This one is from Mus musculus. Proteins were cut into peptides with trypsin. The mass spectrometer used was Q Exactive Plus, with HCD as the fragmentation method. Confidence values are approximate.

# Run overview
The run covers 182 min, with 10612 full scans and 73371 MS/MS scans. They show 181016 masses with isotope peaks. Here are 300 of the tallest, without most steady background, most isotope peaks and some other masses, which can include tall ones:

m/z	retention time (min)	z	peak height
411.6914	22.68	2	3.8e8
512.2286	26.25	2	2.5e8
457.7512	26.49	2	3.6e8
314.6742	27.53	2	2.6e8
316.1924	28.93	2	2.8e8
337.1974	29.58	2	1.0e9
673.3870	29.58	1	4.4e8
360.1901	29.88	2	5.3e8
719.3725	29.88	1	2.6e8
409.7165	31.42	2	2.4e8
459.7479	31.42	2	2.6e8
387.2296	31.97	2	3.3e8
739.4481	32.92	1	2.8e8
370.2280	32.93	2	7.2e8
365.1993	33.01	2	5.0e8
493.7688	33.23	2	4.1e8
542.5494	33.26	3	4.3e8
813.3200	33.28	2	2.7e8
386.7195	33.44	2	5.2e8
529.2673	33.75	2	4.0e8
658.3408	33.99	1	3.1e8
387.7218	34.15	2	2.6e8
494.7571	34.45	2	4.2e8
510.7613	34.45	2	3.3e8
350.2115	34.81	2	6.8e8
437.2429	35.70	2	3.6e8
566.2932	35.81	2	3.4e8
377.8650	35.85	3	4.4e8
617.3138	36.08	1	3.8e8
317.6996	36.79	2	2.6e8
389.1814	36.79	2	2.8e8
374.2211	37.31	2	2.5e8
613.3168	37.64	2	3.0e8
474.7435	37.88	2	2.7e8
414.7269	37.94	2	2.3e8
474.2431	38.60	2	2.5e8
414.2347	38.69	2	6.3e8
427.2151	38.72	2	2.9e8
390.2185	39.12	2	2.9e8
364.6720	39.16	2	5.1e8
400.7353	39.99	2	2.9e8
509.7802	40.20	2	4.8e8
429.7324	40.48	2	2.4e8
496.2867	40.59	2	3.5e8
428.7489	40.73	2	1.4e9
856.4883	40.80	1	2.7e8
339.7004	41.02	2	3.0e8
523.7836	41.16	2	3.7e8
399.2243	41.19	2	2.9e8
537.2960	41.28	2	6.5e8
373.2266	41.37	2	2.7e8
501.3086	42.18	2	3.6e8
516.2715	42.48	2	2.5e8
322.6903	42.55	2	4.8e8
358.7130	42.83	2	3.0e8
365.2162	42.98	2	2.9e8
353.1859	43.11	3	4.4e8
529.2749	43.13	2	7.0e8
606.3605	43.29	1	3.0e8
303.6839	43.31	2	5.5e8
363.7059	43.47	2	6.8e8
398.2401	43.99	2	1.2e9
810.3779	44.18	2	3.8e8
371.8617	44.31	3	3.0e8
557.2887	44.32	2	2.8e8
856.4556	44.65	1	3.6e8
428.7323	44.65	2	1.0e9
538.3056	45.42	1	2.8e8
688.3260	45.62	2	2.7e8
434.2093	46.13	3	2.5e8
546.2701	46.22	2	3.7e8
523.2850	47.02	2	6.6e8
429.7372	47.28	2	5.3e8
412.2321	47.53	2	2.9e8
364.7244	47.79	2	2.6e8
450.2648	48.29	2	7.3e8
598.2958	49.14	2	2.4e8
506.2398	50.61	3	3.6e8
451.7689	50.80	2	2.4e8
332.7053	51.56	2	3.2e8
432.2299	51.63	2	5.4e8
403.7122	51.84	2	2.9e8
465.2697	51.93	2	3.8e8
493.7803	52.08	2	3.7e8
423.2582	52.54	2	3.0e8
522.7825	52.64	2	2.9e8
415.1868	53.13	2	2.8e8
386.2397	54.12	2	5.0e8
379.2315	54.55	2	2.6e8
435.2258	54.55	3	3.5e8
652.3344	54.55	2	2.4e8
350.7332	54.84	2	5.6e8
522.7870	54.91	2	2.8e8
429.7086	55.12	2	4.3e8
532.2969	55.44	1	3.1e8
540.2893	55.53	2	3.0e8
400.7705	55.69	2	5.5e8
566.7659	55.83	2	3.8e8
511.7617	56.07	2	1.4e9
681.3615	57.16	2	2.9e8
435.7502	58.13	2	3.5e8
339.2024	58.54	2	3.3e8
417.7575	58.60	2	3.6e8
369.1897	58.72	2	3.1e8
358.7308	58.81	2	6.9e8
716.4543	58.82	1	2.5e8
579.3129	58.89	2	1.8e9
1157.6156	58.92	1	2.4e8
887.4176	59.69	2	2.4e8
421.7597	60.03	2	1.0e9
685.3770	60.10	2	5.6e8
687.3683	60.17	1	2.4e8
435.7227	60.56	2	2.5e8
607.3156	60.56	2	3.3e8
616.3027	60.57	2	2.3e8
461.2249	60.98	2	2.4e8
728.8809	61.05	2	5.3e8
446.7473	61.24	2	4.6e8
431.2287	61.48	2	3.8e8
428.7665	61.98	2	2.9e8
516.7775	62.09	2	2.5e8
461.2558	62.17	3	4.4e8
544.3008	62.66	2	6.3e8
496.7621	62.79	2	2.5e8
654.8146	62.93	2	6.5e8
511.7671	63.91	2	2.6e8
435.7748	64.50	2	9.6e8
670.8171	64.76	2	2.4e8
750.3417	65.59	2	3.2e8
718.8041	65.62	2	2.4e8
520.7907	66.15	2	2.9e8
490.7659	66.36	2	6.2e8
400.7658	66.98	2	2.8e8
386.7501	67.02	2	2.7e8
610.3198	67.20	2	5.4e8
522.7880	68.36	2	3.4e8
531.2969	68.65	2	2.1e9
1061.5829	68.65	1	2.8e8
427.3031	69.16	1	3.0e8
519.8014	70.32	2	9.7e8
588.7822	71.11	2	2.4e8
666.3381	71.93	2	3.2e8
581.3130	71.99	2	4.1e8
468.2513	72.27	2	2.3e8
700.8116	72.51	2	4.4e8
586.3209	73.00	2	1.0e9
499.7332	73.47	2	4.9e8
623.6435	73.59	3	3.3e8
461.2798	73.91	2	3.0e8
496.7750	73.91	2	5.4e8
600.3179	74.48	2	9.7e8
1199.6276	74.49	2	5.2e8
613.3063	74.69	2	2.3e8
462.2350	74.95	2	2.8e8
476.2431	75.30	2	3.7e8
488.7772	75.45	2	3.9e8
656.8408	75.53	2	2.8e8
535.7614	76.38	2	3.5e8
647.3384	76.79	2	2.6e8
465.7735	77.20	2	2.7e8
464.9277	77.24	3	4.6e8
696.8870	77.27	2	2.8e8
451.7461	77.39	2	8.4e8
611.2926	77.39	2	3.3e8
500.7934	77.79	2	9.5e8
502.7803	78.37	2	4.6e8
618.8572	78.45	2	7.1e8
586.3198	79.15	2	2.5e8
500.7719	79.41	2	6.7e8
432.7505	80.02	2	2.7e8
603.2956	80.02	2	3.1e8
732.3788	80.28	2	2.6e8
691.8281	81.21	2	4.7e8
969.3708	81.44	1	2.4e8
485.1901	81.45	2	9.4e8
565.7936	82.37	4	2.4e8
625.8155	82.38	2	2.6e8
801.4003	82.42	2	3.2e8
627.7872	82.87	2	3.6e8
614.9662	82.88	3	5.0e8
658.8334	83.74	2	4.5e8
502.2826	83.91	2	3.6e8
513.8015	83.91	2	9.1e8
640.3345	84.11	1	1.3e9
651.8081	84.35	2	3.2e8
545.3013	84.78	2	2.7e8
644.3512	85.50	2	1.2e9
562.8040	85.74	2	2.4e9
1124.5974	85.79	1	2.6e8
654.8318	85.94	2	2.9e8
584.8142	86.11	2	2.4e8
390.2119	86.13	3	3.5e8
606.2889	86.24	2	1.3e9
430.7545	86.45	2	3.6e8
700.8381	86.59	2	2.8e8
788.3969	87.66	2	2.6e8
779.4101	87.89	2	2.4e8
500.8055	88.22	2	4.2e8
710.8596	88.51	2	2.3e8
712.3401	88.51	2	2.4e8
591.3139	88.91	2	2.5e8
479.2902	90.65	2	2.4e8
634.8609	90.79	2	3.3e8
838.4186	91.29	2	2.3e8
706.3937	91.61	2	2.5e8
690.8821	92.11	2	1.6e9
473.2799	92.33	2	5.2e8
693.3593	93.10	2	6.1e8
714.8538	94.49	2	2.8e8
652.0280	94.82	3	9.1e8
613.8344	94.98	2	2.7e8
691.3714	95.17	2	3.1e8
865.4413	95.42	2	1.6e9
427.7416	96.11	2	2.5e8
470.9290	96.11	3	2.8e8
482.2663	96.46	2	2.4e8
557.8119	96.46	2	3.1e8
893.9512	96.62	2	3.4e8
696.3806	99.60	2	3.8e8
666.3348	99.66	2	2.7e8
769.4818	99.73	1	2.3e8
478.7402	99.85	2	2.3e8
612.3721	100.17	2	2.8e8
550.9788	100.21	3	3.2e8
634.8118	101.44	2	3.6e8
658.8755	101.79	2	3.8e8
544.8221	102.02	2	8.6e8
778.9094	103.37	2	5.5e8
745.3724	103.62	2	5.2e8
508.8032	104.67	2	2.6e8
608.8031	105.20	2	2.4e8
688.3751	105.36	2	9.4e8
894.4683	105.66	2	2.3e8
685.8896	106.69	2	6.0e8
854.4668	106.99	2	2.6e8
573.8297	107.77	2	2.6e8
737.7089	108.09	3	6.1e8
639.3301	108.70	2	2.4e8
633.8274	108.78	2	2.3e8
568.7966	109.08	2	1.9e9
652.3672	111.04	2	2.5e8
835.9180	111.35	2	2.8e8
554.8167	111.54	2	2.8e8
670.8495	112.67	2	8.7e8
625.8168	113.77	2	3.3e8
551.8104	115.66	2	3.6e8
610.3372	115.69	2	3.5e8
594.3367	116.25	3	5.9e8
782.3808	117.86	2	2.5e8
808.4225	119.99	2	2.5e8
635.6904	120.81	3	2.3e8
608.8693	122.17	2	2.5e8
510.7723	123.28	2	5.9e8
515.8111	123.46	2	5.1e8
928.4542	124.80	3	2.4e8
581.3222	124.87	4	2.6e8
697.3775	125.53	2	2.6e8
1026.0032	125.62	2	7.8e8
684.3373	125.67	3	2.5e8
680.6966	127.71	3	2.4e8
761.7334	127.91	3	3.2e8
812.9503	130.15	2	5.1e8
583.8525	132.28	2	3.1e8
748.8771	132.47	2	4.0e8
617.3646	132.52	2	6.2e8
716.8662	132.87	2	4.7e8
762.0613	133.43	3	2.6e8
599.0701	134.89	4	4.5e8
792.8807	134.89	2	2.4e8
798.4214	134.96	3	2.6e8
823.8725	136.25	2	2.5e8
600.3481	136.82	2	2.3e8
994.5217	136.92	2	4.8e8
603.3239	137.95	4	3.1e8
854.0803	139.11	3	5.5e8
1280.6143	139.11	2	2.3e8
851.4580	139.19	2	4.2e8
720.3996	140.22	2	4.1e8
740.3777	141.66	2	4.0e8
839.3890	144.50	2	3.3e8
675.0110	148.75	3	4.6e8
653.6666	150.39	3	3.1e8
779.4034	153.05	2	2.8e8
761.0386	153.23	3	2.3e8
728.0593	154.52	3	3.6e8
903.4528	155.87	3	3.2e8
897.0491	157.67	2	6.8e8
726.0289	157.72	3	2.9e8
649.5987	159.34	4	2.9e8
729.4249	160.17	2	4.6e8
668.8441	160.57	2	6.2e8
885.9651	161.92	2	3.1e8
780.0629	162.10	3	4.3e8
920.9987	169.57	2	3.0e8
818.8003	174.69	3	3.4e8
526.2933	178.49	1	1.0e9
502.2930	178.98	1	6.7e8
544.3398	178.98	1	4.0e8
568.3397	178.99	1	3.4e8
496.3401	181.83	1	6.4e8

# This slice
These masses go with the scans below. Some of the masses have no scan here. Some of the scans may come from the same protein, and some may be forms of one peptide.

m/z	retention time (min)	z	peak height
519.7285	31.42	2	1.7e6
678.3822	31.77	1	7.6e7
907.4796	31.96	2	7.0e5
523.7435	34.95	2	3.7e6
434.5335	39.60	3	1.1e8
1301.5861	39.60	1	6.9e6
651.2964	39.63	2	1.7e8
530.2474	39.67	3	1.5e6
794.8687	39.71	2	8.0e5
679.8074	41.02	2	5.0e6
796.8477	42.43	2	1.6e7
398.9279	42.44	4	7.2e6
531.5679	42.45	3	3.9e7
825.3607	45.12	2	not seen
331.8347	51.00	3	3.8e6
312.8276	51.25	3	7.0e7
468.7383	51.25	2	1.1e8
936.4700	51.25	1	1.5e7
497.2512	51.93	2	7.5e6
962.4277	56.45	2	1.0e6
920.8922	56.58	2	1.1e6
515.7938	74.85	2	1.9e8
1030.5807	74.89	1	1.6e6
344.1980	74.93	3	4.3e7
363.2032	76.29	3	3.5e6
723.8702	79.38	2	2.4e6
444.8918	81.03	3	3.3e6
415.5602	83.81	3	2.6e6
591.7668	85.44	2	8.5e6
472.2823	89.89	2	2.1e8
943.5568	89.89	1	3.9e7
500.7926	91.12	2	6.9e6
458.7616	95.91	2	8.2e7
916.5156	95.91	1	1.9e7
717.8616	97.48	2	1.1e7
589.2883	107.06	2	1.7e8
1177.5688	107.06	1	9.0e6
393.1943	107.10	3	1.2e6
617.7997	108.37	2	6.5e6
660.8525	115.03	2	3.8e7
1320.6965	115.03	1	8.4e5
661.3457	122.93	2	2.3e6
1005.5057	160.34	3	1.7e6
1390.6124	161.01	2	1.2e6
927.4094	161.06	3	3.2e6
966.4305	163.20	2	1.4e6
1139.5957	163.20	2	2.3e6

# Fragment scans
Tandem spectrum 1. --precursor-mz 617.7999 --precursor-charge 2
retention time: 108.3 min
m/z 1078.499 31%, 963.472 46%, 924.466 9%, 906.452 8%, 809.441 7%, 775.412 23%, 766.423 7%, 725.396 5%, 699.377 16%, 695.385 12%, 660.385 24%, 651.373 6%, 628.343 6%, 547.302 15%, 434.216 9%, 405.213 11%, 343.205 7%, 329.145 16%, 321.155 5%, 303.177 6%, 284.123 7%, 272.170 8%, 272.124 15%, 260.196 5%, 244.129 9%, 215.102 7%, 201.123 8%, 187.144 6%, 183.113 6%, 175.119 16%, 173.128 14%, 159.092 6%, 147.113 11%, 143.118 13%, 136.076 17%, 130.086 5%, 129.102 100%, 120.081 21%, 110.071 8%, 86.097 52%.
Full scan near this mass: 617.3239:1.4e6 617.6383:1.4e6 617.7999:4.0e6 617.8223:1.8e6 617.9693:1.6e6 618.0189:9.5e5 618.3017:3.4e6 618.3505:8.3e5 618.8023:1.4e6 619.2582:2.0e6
Labelled peaks: y1 +R 175.119; y3 +C[+57.0215]V 434.216; y4 +L 547.302; y5 +I 660.385; y6 +D 775.412; y7 +M 906.452; y8 +G 963.472; y9 +D 1078.499; b2 +[+57.0215]-VD 272.124; b3 +G 329.145; a1 129.102; a2 244.129; imm(L/I) 86.097
Candidates, best first:
1. [+57.0215]-VDGMDILC[+57.0215]VR (0.85)

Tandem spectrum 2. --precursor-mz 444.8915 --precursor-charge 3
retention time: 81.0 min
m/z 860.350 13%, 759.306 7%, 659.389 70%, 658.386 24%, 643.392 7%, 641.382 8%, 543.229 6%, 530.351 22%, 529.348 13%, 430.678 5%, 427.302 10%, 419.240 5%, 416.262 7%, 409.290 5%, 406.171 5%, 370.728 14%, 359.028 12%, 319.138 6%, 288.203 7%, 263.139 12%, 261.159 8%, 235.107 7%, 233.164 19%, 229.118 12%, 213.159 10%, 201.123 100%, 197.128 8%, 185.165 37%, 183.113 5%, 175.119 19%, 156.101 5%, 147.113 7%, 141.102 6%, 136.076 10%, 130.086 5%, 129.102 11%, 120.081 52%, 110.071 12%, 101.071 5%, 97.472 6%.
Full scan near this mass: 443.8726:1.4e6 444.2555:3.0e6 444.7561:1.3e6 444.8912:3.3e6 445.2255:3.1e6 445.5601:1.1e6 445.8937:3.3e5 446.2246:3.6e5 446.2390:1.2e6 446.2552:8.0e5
Labelled peaks: y2 +HY 319.138; y3 +S 406.171; y4 +H 543.229; y6 +SE 759.306; y7 +T 860.350; y7++ 430.678; b2 +LV 213.159; a2 185.165; imm(H) 110.071; imm(F) 120.081; imm(Y) 136.076
Candidates, best first:
1. LVLFTSEHSHY (0.95)

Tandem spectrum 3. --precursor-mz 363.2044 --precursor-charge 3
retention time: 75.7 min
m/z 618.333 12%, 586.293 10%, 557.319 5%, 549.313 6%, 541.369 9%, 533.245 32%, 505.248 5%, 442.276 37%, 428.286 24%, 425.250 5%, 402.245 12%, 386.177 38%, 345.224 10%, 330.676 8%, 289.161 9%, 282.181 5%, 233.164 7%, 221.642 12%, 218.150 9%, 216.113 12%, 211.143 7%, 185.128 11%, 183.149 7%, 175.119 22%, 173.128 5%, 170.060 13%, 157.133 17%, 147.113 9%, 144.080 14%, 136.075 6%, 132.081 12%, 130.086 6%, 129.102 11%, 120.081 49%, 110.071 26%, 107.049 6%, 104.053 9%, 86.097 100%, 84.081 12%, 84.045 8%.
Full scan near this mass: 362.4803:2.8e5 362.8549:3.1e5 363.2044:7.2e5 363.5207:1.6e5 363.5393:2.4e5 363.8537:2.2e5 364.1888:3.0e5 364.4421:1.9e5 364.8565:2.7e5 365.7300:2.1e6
Labelled peaks: y1 +R 175.119; y3 +GL 345.224; y4 +P 442.276; y4++ 221.642; b3 +[+57.0215]-RGD 386.177; b4 +F 533.245; y4-NH3 425.250; a4 505.248; internal IP-CO 183.149; internal IP 211.143; imm(L/I) 86.097; imm(F) 120.081
Candidates, best first:
1. [+57.0215]-RGDFIPGLR (0.60)
2. RGD[+57.0215]FIPGLR (0.10)

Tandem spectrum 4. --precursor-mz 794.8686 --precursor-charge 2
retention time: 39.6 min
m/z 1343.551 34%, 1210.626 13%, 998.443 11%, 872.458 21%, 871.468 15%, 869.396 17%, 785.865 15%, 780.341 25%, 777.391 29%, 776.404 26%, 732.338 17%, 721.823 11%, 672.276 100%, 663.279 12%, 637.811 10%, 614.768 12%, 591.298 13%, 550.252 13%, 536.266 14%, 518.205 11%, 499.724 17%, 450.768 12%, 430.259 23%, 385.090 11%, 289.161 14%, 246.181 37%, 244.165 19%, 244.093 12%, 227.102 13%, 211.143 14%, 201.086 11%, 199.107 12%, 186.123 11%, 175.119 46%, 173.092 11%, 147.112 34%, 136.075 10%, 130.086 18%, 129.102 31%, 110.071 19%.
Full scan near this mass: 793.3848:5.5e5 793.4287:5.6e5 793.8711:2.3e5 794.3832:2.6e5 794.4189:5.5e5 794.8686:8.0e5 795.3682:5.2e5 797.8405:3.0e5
Labelled peaks: y1 +K 147.112; y2 +V 246.181; y5 +TED 591.298; y9++ 536.266; b4 518.205; b6 +TL 732.338; b7 +H 869.396; b8 +E 998.443; b8++ 499.724; b9++ +T 550.252; b10++ +E 614.768; b11 +D 1343.551; b11++ 672.276; b12++ +V 721.823; y1-H2O 129.102; y1-NH3 130.086; b11-H2O++ 663.279; precursor-H2O++ 785.865; imm(H) 110.071
Candidates, best first:
1. MRDDTLHETEDVK (0.99)

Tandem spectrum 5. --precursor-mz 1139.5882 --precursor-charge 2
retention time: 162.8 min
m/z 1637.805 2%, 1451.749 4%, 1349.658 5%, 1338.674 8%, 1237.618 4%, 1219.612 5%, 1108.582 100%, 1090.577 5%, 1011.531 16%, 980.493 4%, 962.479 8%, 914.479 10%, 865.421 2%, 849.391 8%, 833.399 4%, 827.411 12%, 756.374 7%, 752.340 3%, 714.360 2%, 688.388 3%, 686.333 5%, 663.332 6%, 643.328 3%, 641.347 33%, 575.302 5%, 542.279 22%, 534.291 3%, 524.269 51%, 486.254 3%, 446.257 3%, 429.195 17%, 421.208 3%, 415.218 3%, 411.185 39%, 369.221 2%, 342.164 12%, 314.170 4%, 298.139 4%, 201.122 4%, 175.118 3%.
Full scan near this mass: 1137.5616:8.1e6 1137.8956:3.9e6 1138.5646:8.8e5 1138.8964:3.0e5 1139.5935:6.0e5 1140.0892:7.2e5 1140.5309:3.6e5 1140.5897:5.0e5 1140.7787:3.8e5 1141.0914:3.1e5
Labelled peaks: y4 446.257; y5 +E 575.302; y6 +I 688.388; y8 +PE 914.479; y9 +P 1011.531; y10 +P 1108.582; y11 +E 1237.618; y12 +T 1338.674; y13 +L 1451.749; y15 +DA 1637.805; b3 +[+42.0106]-ADL 342.164; b4 +S 429.195; b5 +L 542.279; b6 +V 641.347; b7 +D 756.374; b8 +A 827.411; y10-H2O 1090.577; y11-H2O 1219.612; b4-H2O 411.185; b5-H2O 524.269; a3 314.170; internal LS 201.122; internal SLVD 415.218; internal EPPP 421.208; internal PPPEI 534.291; internal PPPEIE 663.332
Candidates, best first:
1. [+42.0106]-ADLSLVDALTEPPPEIEGEIK (0.99)

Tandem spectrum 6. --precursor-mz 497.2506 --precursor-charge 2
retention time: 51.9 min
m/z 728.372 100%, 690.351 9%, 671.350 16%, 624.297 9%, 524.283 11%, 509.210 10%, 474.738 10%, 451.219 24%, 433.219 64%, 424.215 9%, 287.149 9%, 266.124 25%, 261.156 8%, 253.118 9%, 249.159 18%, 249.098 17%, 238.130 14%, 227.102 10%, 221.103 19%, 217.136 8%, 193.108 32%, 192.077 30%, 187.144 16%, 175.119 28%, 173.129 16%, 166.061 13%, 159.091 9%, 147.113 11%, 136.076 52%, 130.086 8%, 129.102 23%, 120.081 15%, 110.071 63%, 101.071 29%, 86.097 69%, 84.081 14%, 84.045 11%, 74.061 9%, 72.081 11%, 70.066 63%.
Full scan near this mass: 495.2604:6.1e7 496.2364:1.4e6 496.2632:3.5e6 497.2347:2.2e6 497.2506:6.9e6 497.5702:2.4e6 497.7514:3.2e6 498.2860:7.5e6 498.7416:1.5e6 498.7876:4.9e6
Labelled peaks: y1 +R 175.119; y4 +TFT 524.283; y5 +F 671.350; y6 +G 728.372; y7++ +H 433.219; b2 +[+57.0215]-AH 266.124; y7-H2O++ 424.215; a1 101.071; a2 238.130; imm(T) 74.061; imm(H) 110.071; imm(F) 120.081
Candidates, best first:
1. [+57.0215]-AHGFTFTR (0.65)
2. AH[+57.0215]GFTFTR (0.10)

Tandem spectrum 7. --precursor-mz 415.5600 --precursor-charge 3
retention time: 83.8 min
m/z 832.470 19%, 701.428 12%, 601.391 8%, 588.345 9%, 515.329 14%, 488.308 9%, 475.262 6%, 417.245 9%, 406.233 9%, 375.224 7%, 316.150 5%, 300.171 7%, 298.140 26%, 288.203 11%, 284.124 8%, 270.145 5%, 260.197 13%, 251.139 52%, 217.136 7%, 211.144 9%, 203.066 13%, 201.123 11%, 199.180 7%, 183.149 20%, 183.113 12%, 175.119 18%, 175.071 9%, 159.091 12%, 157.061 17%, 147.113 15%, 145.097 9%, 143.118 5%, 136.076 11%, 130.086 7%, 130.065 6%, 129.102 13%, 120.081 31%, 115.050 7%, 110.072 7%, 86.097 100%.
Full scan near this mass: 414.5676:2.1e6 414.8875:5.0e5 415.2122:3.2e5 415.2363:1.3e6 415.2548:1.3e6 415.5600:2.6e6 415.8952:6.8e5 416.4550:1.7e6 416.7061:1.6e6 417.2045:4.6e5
Labelled peaks: y1 +R 175.119; y3 +K[+57.0215]D 475.262; y4 +L 588.345; y5 +L 701.428; y6 +M 832.470; b2 +SD 203.066; a2 175.071; imm(L/I) 86.097
Candidates, best first:
1. SDPIMLLK[+57.0215]DR (0.65)
2. SDPIMLLKD[+57.0215]R (0.10)

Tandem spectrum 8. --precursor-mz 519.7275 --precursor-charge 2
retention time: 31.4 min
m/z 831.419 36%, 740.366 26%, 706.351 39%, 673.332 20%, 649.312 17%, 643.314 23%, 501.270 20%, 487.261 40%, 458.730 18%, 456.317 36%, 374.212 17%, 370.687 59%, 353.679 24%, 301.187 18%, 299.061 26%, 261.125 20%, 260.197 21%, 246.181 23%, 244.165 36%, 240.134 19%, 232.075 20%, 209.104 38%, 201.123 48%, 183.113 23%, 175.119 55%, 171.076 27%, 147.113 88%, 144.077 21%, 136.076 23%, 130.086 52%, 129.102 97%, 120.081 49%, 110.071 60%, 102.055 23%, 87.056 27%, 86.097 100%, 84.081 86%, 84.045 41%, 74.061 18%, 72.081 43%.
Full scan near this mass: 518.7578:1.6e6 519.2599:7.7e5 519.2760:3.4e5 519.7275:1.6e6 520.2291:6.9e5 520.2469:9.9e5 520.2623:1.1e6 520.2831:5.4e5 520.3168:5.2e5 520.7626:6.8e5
Labelled peaks: y1 +K 147.113; y5 649.312; y1-H2O 129.102; y1-NH3 130.086; y2-NH3 201.123; a1 87.056; a2 144.077; imm(K-NH3) 84.081; imm(H) 110.071; imm(Y) 136.076
Candidates, best first:
1. [+57.0215]-GGSMHMYAK (0.20)
2. GGSM[+57.0215]HMYAK (0.15)

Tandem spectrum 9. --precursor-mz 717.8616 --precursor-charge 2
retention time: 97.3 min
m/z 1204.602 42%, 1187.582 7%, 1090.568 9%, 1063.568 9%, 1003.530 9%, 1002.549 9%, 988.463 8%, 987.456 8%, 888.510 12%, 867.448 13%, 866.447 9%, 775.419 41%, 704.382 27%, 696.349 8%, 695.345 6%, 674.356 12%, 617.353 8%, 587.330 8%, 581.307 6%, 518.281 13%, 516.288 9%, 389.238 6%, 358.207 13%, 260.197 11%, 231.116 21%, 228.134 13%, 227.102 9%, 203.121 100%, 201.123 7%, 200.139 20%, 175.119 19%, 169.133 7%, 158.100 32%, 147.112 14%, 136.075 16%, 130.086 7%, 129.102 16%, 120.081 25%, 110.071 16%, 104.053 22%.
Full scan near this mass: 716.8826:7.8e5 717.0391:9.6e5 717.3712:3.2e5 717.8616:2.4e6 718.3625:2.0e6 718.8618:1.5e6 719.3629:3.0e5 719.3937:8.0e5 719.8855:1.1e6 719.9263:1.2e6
Labelled peaks: y1 +K 147.112; y2 +L 260.197; y3 +E 389.238; y4 +E 518.281; y5 +V 617.353; y6 +S 704.382; y7 +A 775.419; y8 +L 888.510; y9 +N[+0.9840] 1003.530; y10 +S 1090.568; y11 +N 1204.602; b2 +MV 231.116; y1-H2O 129.102; y1-NH3 130.086; y11-NH3 1187.582; a2 203.121; imm(M) 104.053
Candidates, best first:
1. MVNSN[+0.9840]LASVEELK (0.95)

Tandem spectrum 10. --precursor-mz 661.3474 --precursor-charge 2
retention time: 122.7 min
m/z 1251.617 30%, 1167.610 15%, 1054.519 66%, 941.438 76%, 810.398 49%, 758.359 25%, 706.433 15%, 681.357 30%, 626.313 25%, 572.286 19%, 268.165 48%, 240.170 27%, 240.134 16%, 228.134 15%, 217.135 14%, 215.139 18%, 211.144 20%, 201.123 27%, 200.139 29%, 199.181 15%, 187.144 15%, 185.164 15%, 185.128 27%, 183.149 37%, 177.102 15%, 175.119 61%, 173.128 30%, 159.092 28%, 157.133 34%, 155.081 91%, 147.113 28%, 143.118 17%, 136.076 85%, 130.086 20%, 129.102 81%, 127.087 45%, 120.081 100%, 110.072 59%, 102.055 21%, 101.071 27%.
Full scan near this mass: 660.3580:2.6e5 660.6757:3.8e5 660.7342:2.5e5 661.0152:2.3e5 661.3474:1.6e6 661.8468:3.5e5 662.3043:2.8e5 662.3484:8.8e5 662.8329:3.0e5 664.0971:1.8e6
Labelled peaks: y1 +R 175.119; y5 681.357; y6 +E 810.398; y7 +M 941.438; y8 +L 1054.519; y9 +I 1167.610; b2 +GP 155.081; b3 +I 268.165; a2 127.087; a3 240.170; internal PI-CO 183.149; internal PI 211.144; imm(E) 102.055; imm(Y) 136.076
Candidates, best first:
1. GPILMELQ[+0.9840]TYR (0.90)

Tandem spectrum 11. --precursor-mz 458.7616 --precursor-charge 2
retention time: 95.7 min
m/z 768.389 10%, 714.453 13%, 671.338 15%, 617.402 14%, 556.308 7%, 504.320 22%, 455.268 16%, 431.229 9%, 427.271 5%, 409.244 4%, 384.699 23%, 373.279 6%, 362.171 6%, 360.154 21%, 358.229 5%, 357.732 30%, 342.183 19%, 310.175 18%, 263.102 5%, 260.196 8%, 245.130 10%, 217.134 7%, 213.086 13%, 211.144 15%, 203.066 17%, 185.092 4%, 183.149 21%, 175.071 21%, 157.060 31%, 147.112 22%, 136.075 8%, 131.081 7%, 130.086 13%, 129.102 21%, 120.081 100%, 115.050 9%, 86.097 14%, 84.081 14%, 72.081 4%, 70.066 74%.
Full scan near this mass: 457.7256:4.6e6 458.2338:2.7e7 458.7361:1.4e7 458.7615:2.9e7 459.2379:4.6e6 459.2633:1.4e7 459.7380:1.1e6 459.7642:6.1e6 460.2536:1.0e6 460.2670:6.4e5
Labelled peaks: y1 +K 147.112; y2 +L 260.196; y3 +L 373.279; y4 +M 504.320; y5 +I 617.402; y6 +P 714.453; y6++ 357.732; b2 +SD 203.066; y1-H2O 129.102; y1-NH3 130.086; a2 175.071; internal PIM 342.183; internal PIML 455.268; imm(P) 70.066; imm(K-NH3) 84.081; imm(L/I) 86.097
Candidates, best first:
1. SDPIMLLK (0.99)

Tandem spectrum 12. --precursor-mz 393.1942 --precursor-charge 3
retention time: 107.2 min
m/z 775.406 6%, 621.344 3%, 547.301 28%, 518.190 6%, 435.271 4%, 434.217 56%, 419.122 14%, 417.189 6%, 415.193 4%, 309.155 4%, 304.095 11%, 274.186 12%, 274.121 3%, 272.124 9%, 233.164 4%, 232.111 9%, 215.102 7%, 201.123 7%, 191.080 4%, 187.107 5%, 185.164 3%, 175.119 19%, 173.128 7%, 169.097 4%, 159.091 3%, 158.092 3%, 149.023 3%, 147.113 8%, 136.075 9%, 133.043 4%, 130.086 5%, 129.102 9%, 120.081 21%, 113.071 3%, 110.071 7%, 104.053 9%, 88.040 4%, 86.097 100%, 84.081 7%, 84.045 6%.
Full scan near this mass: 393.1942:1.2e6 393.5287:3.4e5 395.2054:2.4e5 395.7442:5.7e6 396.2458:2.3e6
Relative to scan 1, the neutral mass is about 57.02 Da lighter. Recurring here: scan 1's y1, y3, y4 and y6. Moved by the same mass: scan 1's b2 to 215.102, b3 to 272.124.
Labelled peaks: y1 +R 175.119; y2 +V 274.186; y3 +C[+57.0215] 434.217; y4 +L 547.301; y6 +DI 775.406; b2 +VD 215.102; b3 +G 272.124; b5 +MD 518.190; y1-NH3 158.092; y3-NH3 417.189; a2 187.107; internal LC[+57.0215] 274.121; internal DGM 304.095; internal DGMD 419.122; imm(L/I) 86.097; imm(D) 88.040; imm(M) 104.053; imm(C(cam)) 133.043
Candidates, best first:
1. VDGMDILC[+57.0215]VR (0.99)

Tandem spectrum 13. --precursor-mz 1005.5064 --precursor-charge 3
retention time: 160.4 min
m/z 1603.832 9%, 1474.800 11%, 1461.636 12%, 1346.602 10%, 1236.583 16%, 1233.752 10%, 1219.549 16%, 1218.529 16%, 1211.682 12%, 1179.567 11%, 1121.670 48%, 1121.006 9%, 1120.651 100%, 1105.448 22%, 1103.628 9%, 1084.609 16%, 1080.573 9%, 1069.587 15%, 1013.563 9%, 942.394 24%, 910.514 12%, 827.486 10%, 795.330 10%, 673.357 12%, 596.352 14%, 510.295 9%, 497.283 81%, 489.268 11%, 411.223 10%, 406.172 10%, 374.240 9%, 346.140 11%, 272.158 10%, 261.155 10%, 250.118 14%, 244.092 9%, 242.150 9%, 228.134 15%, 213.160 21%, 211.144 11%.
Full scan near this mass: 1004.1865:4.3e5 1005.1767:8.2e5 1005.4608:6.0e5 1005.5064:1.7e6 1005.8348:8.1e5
Labelled peaks: y4 497.283; y5 +V 596.352; y8 +NTV 910.514; y10 +PL 1120.651; y11 +L 1233.752; b6 795.330; b7 +F 942.394; b8 +Y 1105.448; b9 +I 1218.529; b10 +Q 1346.602; b11 +N[+0.9840] 1461.636; y10-NH3 1103.628; internal LP 211.144; internal LN 228.134; internal IQ 242.150; internal QD 244.092
Candidates, best first:
1. YPQDYQFYIQN[+0.9840]FTALPLNTVVPPQR at M+1 (0.85)

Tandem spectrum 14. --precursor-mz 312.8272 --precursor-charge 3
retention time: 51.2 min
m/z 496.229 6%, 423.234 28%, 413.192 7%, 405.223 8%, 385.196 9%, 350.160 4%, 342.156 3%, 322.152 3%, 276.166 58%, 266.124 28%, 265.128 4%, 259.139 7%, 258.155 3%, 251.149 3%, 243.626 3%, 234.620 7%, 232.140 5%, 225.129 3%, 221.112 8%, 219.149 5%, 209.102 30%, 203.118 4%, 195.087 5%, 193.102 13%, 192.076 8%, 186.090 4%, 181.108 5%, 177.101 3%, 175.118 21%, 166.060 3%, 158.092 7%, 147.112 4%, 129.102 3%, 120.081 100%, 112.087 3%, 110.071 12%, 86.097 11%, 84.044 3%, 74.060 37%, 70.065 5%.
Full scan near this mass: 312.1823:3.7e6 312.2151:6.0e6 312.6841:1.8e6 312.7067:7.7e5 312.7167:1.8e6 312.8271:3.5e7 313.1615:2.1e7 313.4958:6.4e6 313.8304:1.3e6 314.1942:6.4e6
Labelled peaks: y1 +R 175.118; y2 +T 276.166; y3 +F 423.234; b2 +AH 209.102; b3 +G 266.124; b4 +F 413.192; y1-NH3 158.092; y2-H2O 258.155; y2-NH3 259.139; y3-H2O 405.223; y3-H2O++ 203.118; b5-H2O 496.229; b6-H2O++ 322.152; a2 181.108; a4 385.196; internal HG 195.087; internal HGF 342.156; imm(T) 74.060; imm(H) 110.071; imm(R-NH3) 112.087; imm(F) 120.081
Candidates, best first:
1. AHGFTFTR (0.99)

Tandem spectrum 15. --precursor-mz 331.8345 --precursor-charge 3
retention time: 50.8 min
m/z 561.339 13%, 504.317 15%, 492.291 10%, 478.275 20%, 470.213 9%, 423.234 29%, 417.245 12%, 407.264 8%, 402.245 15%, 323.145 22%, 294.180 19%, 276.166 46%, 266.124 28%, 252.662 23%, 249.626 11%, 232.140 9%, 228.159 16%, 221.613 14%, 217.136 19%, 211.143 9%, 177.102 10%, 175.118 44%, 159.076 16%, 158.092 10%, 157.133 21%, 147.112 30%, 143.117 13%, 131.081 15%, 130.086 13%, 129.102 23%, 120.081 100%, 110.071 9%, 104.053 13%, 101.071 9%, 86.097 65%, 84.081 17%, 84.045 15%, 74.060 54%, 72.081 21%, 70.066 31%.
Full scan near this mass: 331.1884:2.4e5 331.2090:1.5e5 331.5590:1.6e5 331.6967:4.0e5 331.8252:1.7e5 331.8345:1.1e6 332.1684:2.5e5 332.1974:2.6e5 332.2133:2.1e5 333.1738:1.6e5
Compared with scan 14, the neutral mass is about 57.02 Da heavier. The peaks in common include that scan's y1, y2 and y3. Shifted by that mass: scan 14's b2 to 266.124, b3 to 323.145, b4 to 470.213.
Labelled peaks: y1 +R 175.118; y2 +T 276.166; y3 +F 423.234; b2 +[+57.0215]-AH 266.124; b3 +G 323.145; b4 +F 470.213; y1-NH3 158.092; a1 101.071; imm(T) 74.060; imm(H) 110.071; imm(F) 120.081
Candidates, best first:
1. [+57.0215]-AHGFTFTR (0.55)
2. AH[+57.0215]GFTFTR (0.20)

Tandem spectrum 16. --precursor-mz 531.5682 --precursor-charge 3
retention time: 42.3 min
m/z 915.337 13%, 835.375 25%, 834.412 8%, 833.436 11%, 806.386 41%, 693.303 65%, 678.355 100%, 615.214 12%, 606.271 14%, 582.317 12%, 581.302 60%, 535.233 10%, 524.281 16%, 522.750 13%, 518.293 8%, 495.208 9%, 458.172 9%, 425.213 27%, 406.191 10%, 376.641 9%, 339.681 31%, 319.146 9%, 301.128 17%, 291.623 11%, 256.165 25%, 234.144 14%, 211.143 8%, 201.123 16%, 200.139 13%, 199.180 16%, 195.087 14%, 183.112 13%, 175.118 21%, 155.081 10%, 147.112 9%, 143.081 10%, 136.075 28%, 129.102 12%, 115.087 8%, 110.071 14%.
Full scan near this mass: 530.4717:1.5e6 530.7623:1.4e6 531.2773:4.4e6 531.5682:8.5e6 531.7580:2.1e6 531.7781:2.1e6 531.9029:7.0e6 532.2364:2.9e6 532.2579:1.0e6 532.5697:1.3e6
Labelled peaks: y1 +R 175.118; y3 +SY 425.213; y4 +V 524.281; y5 +G 581.302; y6 +P 678.355; y6++ 339.681; b2 +YH 301.128; b4 +GH 495.208; b5++ +S 291.623; b8 +MSD 915.337; b8++ 458.172; internal PG 155.081; internal HG 195.087; imm(H) 110.071; imm(Y) 136.075
Candidates, best first:
1. YHGHSMSDPGVSYR (0.99)
Further peaks fit a co-eluting peptide: AAIISAEGDSK [z=2] - b2 143.081; y1 147.112; y2 234.144; b3 256.165; y4 406.191; y5 535.233; y6 606.271; y7 693.303; y8 806.386

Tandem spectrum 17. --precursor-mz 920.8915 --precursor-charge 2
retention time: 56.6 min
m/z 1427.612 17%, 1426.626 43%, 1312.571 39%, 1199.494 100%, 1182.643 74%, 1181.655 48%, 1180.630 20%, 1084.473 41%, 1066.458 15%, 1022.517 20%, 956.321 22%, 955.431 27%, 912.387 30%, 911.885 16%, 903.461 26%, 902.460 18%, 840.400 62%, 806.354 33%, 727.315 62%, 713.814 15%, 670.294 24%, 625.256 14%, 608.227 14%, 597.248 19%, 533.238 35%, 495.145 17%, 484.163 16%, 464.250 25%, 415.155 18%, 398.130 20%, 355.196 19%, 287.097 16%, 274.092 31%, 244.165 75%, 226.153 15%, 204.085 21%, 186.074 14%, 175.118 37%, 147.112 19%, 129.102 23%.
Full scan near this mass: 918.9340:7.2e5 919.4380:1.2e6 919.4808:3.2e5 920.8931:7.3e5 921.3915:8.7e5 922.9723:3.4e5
Labelled peaks: y1 +K 147.112; y2 +P 244.165; y4 +C[+57.0215]E 533.238; y5 +H 670.294; y6 +G 727.315; y7 +L 840.400; y8 +D 955.431; y9 +E 1084.473; y10 +D 1199.494; y11 +L 1312.571; y12 +N 1426.626; y12++ 713.814; y14++ +GQ 806.354; b3 +NN[+0.9840]G 287.097; b4 +Q 415.155; y1-H2O 129.102; y2-H2O 226.153; y3-H2O 355.196; y9-H2O 1066.458; b4-NH3 398.130; b6-NH3 625.256; precursor-H2O++ 911.885; precursor-NH3++ 912.387
Candidates, best first:
1. NN[+0.9840]GQNLDEDLGHC[+57.0215]EPK (0.90)
2. N[+0.9840]NGQNLDEDLGHC[+57.0215]EPK (0.05)

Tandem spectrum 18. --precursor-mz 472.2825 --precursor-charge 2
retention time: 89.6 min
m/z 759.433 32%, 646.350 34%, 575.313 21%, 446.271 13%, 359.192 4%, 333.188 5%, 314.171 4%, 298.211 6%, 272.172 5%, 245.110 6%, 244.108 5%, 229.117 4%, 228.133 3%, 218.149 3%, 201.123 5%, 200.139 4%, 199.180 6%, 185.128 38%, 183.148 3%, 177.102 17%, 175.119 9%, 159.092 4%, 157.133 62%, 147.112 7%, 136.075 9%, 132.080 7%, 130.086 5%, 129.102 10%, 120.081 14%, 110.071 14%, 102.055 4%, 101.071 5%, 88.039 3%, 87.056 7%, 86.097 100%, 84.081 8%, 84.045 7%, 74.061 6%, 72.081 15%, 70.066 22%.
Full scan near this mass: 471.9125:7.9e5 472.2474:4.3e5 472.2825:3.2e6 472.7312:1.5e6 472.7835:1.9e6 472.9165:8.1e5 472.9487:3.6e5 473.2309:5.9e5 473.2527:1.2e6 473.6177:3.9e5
Labelled peaks: y1 +R 175.119; y3 +TG 333.188; y4 +L 446.271; y5 +E 575.313; y6 +A 646.350; y7 +L 759.433; b2 +AI 185.128; b3 +L 298.211; a2 157.133; internal LAE 314.171; imm(T) 74.061; imm(E-H2O) 84.045; imm(L/I) 86.097; imm(E) 102.055
Candidates, best first:
1. AILAELTGR (0.99)

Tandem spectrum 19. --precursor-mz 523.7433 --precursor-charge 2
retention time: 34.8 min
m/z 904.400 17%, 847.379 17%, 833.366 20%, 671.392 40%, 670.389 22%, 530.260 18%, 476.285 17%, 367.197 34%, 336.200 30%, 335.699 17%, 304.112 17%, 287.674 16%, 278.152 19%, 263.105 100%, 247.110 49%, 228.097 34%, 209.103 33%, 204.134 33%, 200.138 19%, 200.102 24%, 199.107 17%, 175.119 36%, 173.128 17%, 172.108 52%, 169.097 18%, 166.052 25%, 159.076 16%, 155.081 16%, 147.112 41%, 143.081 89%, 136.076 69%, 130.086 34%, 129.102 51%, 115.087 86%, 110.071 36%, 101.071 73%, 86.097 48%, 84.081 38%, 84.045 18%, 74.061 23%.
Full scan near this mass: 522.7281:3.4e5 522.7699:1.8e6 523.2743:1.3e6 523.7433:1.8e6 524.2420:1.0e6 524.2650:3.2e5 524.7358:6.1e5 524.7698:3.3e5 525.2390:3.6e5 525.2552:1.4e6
Labelled peaks: no assignments
Candidates, best first: unknown

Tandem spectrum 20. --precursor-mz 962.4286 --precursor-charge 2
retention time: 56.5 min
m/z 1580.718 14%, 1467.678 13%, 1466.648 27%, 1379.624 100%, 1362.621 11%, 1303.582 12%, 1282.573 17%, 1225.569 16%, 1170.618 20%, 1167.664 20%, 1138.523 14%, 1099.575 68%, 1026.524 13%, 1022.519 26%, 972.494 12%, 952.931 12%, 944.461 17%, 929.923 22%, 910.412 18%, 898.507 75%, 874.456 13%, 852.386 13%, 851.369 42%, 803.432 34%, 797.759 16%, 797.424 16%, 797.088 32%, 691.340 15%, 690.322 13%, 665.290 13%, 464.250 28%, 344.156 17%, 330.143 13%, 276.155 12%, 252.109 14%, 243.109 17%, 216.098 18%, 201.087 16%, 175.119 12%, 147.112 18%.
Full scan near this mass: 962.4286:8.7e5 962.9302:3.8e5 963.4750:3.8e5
Labelled peaks: y1 +K 147.112; y5 691.340; y6 +C[+57.0215] 851.369; y9 +STV 1138.523; y10 +S 1225.569; y11 +G 1282.573; y12 +P 1379.624; y12++ 690.322; y13 +S 1466.648; y14 +N 1580.718; b2 +TN 216.098; b3 +Q 344.156; y12-NH3 1362.621; internal QNS 330.143
Candidates, best first:
1. TNQNSPGSSTVC[+57.0215]TEQWK (0.99)

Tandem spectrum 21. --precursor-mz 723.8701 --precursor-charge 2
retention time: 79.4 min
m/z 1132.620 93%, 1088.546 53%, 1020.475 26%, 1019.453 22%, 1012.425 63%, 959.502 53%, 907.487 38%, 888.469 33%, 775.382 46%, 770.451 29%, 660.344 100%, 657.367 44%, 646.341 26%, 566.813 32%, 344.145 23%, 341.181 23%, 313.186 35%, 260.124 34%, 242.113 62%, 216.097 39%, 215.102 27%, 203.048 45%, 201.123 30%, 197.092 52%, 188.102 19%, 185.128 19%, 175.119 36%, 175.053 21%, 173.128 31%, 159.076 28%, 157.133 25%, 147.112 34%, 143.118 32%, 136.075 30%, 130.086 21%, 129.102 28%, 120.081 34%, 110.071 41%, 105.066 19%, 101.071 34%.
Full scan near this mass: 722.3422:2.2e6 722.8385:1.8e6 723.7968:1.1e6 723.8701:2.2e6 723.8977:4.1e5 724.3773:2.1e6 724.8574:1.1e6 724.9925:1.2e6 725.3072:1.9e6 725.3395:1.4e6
Labelled peaks: y1 +K 147.112; y6 646.341; y7 +E 775.382; y8 +I 888.469; y9 +A 959.502; y10 +E 1088.546; b2 +SA 159.076; b3 +T 260.124; y1-H2O 129.102; y1-NH3 130.086; b3-H2O 242.113; b4-H2O 341.181
Candidates, best first:
1. SATVEAIEADEAIK (0.99)

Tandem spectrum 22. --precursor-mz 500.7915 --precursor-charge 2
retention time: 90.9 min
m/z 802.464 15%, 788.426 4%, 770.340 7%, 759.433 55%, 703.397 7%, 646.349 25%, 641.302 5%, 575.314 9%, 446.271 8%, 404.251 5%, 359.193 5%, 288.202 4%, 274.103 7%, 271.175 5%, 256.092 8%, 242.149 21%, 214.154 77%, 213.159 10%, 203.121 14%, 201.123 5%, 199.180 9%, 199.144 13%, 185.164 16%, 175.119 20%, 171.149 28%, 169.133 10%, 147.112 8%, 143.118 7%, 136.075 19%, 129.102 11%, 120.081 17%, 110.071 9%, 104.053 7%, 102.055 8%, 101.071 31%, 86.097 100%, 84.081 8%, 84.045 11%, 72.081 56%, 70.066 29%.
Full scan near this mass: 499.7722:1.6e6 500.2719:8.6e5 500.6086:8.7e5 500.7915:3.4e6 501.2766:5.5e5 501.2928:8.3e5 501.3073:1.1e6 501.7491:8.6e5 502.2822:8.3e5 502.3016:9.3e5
Compared with scan 18, the neutral mass is about 57.02 Da heavier. The peaks in common include that scan's y1, y4, y5, y6 and y7. Moved by the same mass: that scan's b2 to 242.149.
Labelled peaks: y1 +R 175.119; y4 +LTG 446.271; y5 +E 575.314; y6 +A 646.349; y7 +L 759.433; b2 +[+57.0215]-AI 242.149; a1 101.071; a2 214.154; imm(E-H2O) 84.045; imm(L/I) 86.097; imm(E) 102.055
Candidates, best first:
1. [+57.0215]-AILAELTGR (0.65)

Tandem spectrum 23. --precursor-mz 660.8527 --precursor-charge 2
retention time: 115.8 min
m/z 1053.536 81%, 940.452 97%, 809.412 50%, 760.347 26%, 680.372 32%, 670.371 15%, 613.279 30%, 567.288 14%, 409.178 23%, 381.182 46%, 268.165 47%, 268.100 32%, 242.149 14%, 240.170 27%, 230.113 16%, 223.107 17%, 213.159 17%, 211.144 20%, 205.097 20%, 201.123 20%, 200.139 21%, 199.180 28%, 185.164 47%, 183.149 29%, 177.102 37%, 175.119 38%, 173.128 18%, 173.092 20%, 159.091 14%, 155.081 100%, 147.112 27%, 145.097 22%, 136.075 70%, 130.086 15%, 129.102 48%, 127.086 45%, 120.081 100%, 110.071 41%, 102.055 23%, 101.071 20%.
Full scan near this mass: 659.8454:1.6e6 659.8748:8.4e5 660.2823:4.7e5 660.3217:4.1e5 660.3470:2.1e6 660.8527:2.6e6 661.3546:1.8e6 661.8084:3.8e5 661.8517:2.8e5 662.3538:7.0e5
Compared with scan 10, this peptide measures about 0.99 Da lighter. The peaks in common include that scan's b2, b3 and y1. Moved by the same mass: scan 10's y5 to 680.372, y6 to 809.412, y7 to 940.452, y8 to 1053.536.
Labelled peaks: y1 +R 175.119; y4 +QTY 567.288; y5 +L 680.372; y6 +E 809.412; y7 +M 940.452; y8 +L 1053.536; b2 +GP 155.081; b3 +I 268.165; a2 127.086; a3 240.170; internal PI-CO 183.149; internal PI 211.144; internal QT 230.113; internal LQ 242.149; imm(Q) 101.071; imm(E) 102.055; imm(Y) 136.075
Candidates, best first:
1. GPILMELQTYR (0.99)

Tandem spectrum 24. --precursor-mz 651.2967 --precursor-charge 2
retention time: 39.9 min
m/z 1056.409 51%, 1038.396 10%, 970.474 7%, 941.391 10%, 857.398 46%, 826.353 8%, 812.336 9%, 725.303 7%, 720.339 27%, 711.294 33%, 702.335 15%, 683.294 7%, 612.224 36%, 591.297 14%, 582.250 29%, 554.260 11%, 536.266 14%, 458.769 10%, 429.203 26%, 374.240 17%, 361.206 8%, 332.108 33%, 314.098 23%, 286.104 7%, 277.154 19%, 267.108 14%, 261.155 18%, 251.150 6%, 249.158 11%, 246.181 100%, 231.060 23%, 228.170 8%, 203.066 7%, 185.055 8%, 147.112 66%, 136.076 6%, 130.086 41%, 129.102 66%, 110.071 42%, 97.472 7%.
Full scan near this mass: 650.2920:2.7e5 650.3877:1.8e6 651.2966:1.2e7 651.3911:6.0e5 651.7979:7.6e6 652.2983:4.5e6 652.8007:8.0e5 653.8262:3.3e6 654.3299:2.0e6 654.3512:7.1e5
Compared with scan 4, this peptide measures about 287.14 Da lighter. Recurring here: that scan's y1, y2, y5 and y9++. Shifted by that mass: scan 4's b4 to 231.060 (b2 here), b7 to 582.250 (b5 here), b8 to 711.294 (b6 here), b11 to 1056.409 (b9 here).
Labelled peaks: y1 +K 147.112; y2 +V 246.181; y3 +D 361.206; y5 +TE 591.297; y6 +E 720.339; y7 +H 857.398; y7++ 429.203; y8 +L 970.474; y9++ +T 536.266; b2 +DD 231.060; b3 +T 332.108; b5 +LH 582.250; b6 +E 711.294; b7 +T 812.336; b8 +E 941.391; b9 +D 1056.409; y1-H2O 129.102; y1-NH3 130.086; y2-H2O 228.170; y6-H2O 702.335; b3-H2O 314.098; b9-H2O 1038.396; a2 203.066; a6 683.294; internal LH 251.150; internal HE 267.108; imm(H) 110.071
Candidates, best first:
1. DDTLHETEDVK (0.99)

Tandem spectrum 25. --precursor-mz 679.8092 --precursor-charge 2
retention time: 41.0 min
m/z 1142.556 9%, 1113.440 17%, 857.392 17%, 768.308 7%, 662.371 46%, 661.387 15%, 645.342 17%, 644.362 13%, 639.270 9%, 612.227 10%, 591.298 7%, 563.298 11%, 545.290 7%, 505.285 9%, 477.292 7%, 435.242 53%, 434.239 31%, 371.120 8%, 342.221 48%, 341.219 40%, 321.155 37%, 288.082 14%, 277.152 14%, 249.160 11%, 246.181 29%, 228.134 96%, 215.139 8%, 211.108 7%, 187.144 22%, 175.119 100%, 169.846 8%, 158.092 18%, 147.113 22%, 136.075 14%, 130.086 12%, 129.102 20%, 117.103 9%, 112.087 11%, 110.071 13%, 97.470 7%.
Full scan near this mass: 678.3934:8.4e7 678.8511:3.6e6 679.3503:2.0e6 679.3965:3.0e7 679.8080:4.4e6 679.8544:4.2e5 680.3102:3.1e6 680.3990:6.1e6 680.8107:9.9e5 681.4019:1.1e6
Labelled peaks: y1 +K 147.113; y2 +V 246.181; y5 +TED 591.298; y7 +HE 857.392; b2 +[+57.0215]-DD 288.082; b5 +TLH 639.270; b6 +E 768.308; b9 +TED 1113.440; y1-H2O 129.102; y1-NH3 130.086; b3-H2O 371.120; imm(H) 110.071
Candidates, best first:
1. [+57.0215]-DDTLHETEDVK (0.30)
2. DD[+57.0215]TLHETEDVK (0.20)
3. D[+57.0215]DTLHETEDVK (0.20)

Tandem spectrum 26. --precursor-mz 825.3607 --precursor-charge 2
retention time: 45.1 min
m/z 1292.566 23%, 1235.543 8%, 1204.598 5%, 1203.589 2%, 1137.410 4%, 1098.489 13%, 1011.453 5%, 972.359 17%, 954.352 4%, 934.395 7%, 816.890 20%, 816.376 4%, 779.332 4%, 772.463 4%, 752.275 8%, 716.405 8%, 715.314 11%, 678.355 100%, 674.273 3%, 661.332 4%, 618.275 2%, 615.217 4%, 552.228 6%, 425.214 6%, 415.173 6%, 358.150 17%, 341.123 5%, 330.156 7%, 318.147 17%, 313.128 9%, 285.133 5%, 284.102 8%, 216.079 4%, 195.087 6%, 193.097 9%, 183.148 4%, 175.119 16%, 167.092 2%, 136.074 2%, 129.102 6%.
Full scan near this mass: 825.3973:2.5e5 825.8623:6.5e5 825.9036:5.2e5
Compared with scan 16, this peptide measures about 57.02 Da heavier. Shared peaks include scan 16's y1, y3 and y6. Moved by the same mass: that scan's b2 to 358.150, b4 to 552.228, b8 to 972.359.
Labelled peaks: y1 +R 175.119; y3 +SY 425.214; y6 +PGV 678.355; y9 +MSD 1011.453; y10 +S 1098.489; y11 +H 1235.543; y11++ 618.275; y12 +G 1292.566; y13++ +H 715.314; b2 +[+57.0215]-YH 358.150; b3 +G 415.173; b4 +H 552.228; b8 972.359; y6-NH3 661.332; b8-H2O 954.352; a1 193.097; a2 330.156; internal HG-CO 167.092; internal HG 195.087; imm(Y) 136.074
Candidates, best first:
1. [+57.0215]-YHGHSMSDPGVSYR (0.80)
2. YH[+57.0215]GHSMSDPGVSYR (0.05)

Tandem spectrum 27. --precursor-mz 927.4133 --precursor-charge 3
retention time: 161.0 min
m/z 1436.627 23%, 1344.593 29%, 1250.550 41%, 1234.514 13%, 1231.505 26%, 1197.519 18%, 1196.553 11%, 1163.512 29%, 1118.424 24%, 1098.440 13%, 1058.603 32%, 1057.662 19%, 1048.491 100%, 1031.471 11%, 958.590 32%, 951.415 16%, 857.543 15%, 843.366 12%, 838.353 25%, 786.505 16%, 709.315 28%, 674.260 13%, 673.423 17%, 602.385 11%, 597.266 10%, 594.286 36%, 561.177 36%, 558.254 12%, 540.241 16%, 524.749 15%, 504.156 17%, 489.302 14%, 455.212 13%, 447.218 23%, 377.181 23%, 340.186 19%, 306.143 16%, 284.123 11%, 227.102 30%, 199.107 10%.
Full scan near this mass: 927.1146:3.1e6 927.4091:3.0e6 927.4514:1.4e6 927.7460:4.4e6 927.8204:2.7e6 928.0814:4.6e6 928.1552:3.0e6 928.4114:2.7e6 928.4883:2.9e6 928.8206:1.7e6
Labelled peaks: y4 447.218; y5 +F 594.286; y6 +D 709.315; y7 +E 838.353; y9 +PL 1048.491; y9++ 524.749; y10 +D 1163.512; y11 +S 1250.550; y12 +W 1436.627; b2 +EP 227.102; b5 +PAY 558.254; b8 +GPM 843.366; b10 +C[+57.0215]D 1118.424; b11 +I 1231.505; b12 +L 1344.593; y9-NH3 1031.471; b3-H2O 306.143; b4-H2O 377.181; b5-H2O 540.241; b6-H2O 597.266; a2 199.107; internal PLE 340.186; internal DPLE 455.212; internal PMC[+57.0215]D 504.156
Candidates, best first:
1. EPPAYGPMC[+57.0215]DILWSDPLEDFGNEK (0.99)

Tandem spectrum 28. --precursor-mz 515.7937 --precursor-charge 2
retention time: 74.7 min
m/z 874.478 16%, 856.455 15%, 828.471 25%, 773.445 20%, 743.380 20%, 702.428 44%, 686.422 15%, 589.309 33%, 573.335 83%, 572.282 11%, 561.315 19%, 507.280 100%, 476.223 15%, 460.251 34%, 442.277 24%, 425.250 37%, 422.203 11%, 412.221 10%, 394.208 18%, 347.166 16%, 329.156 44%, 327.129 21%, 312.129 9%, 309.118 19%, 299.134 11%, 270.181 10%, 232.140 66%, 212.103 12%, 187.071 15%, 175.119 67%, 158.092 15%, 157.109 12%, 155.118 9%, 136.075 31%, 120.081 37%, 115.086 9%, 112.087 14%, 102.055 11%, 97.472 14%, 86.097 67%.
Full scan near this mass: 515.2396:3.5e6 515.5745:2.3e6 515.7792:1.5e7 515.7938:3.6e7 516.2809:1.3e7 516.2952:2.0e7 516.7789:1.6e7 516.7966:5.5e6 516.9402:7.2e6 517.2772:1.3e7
Labelled peaks: y1 +R 175.119; y4 +PGL 442.277; y6 +FI 702.428; y8 +GD 874.478; b3 +RGD 329.156; b4 +F 476.223; b5 +I 589.309; b7 +PG 743.380; y1-H2O 157.109; y1-NH3 158.092; y4-NH3 425.250; b3-NH3 312.129; b5-NH3 572.282; a5 561.315; precursor-NH3++ 507.280; imm(L/I) 86.097; imm(R-NH3) 112.087; imm(F) 120.081
Candidates, best first:
1. RGDFIPGLR (0.99)
Further peaks fit a co-eluting peptide: EGASILLDGR [z=2] - b2 187.071; y2 232.140; y3 347.166; y4 460.251; y5 573.335; y6 686.422; y7 773.445

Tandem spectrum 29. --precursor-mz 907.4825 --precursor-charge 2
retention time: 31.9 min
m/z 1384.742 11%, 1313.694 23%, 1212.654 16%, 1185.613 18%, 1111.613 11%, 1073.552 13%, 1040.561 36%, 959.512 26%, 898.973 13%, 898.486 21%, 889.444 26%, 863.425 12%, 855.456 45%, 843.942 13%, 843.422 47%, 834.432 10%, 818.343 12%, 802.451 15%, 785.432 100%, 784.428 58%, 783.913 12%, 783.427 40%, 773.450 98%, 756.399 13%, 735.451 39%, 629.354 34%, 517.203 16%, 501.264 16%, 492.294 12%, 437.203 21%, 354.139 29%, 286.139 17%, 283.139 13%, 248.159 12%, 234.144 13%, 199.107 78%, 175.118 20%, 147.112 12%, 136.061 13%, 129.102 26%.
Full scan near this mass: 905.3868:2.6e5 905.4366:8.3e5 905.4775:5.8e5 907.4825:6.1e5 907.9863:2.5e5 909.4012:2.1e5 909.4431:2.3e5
Labelled peaks: y1 +K 147.112; y2 +T 248.159; y6 629.354; y8 +PE 855.456; y10 +GK 1040.561; y11 +A 1111.613; y12 +T 1212.654; y13 +T 1313.694; y14 +A 1384.742; b5 501.264; b10 959.512; b12 +PE 1185.613; b16++ 783.913; b17++ +T 834.432; y1-H2O 129.102; precursor-H2O++ 898.486; precursor-NH3++ 898.973; internal PNA 283.139
Candidates, best first:
1. KTEAATTAGKPEPNAVTK (0.99)

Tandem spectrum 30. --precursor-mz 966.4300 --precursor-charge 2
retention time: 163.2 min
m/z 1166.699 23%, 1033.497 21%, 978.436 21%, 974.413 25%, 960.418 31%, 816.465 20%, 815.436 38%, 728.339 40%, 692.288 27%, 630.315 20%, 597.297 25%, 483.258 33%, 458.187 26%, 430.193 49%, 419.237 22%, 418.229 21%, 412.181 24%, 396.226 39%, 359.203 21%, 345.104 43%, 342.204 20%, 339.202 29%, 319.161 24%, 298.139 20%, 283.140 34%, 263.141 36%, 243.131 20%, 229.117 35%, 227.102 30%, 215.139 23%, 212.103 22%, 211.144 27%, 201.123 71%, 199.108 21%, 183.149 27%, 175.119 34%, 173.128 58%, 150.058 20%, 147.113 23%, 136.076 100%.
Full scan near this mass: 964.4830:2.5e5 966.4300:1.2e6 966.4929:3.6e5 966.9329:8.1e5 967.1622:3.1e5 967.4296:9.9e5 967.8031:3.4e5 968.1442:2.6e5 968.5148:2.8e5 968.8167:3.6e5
Labelled peaks: y1 +M 150.058; y2 +I 263.141; b4 345.104; b5 +I 458.187; b7 +FS 692.288; b11 974.413; a5 430.193; internal PGG 212.103; internal PGGA 283.140; internal PGGAI 396.226; internal PGGAIS 483.258; imm(Y) 136.076
Candidates, best first:
1. DGDGIFSPGGAISNMYSIM (0.90)

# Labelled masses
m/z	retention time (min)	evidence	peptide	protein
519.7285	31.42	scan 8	[+57.0215]-GGSMHMYAK (only a guess)	Pdha1, if the peptide is right
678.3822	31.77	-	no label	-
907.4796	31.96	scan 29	KTEAATTAGKPEPNAVTK	Map4
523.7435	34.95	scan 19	no label	-
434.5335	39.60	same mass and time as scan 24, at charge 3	DDTLHETEDVK	Uqcrb
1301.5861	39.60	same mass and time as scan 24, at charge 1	DDTLHETEDVK	Uqcrb
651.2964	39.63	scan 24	DDTLHETEDVK	Uqcrb
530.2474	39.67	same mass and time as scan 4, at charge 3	MRDDTLHETEDVK	Uqcrb
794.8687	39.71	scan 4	MRDDTLHETEDVK	Uqcrb
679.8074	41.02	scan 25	[+57.0215]-DDTLHETEDVK (only a guess)	Uqcrb, if the peptide is right
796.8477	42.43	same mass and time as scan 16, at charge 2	YHGHSMSDPGVSYR	Pdha1
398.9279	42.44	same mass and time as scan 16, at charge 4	YHGHSMSDPGVSYR	Pdha1
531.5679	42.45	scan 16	YHGHSMSDPGVSYR	Pdha1
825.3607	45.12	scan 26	[+57.0215]-YHGHSMSDPGVSYR (site uncertain)	Pdha1
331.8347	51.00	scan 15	[+57.0215]-AHGFTFTR (uncertain)	Pdha1, if the peptide is right
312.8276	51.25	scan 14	AHGFTFTR	Pdha1
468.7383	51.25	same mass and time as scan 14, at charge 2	AHGFTFTR	Pdha1
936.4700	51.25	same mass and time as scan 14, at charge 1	AHGFTFTR	Pdha1
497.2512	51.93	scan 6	[+57.0215]-AHGFTFTR (uncertain)	Pdha1, if the peptide is right
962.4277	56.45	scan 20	TNQNSPGSSTVC[+57.0215]TEQWK	F3
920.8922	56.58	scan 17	NN[+0.9840]GQNLDEDLGHC[+57.0215]EPK (site uncertain)	Grpel1
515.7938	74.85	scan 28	RGDFIPGLR	Pdha1
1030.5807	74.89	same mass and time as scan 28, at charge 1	RGDFIPGLR	Pdha1
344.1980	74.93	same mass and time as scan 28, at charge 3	RGDFIPGLR	Pdha1
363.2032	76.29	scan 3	[+57.0215]-RGDFIPGLR (uncertain)	Pdha1, if the peptide is right
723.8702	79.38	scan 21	SATVEAIEADEAIK	Ppp3ca
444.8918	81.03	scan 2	LVLFTSEHSHY	Gad1
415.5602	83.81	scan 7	SDPIMLLK[+57.0215]DR (uncertain)	Pdha1, if the peptide is right
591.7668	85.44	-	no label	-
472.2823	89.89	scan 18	AILAELTGR	Pdha1
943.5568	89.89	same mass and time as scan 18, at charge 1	AILAELTGR	Pdha1
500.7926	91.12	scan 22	[+57.0215]-AILAELTGR (uncertain)	Pdha1, if the peptide is right
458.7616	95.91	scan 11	SDPIMLLK	Pdha1
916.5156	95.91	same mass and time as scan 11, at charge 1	SDPIMLLK	Pdha1
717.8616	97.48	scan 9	MVNSN[+0.9840]LASVEELK	Pdha1
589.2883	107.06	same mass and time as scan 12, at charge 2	VDGMDILC[+57.0215]VR	Pdha1
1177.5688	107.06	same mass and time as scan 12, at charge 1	VDGMDILC[+57.0215]VR	Pdha1
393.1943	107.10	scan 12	VDGMDILC[+57.0215]VR	Pdha1
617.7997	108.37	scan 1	[+57.0215]-VDGMDILC[+57.0215]VR	Pdha1
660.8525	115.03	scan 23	GPILMELQTYR	Pdha1
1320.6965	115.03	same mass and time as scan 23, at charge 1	GPILMELQTYR	Pdha1
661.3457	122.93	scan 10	GPILMELQ[+0.9840]TYR	Pdha1
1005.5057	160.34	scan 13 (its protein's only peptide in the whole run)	YPQDYQFYIQN[+0.9840]FTALPLNTVVPPQR at M+1	Ssr1 (rests on one peptide)
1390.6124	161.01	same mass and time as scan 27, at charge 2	EPPAYGPMC[+57.0215]DILWSDPLEDFGNEK	Ppp3ca
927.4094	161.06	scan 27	EPPAYGPMC[+57.0215]DILWSDPLEDFGNEK	Ppp3ca
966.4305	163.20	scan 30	DGDGIFSPGGAISNMYSIM	Gad1
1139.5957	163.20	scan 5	[+42.0106]-ADLSLVDALTEPPPEIEGEIK	Map4

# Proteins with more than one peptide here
- Scans 1, 9, 10, 11, 12, 14, 16, 18, 23, 26 and 28: 8 peptides of Pyruvate dehydrogenase E1 component subunit alpha, somatic form, mitochondrial (Pdha1, P35486). These scans cover residues 120-127, 133-141, 245-263, 278-302, 314-321 and 324-336 of its 390 residues. Scans 3, 6, 7, 8, 15 and 22 may belong here too.
- Scans 2 and 30: 2 peptides of Glutamate decarboxylase 1 (Gad1, P48318). These scans cover residues 242-260 and 281-291 of its 593 residues.
- Scans 4 and 24: 2 peptides of Cytochrome b-c1 complex subunit 7 (Uqcrb, Q9D855). These scans cover residues 33-45 of its 111 residues. Scan 25 may belong here too.
- Scans 5 and 29: 2 peptides of Microtubule-associated protein 4 (Map4, P27546). These scans cover residues 2-22 and 932-949 of its 1125 residues.
- Scans 21 and 27: 2 peptides of Protein phosphatase 3 catalytic subunit alpha (Ppp3ca, P63328). These scans cover residues 220-243 and 446-459 of its 521 residues.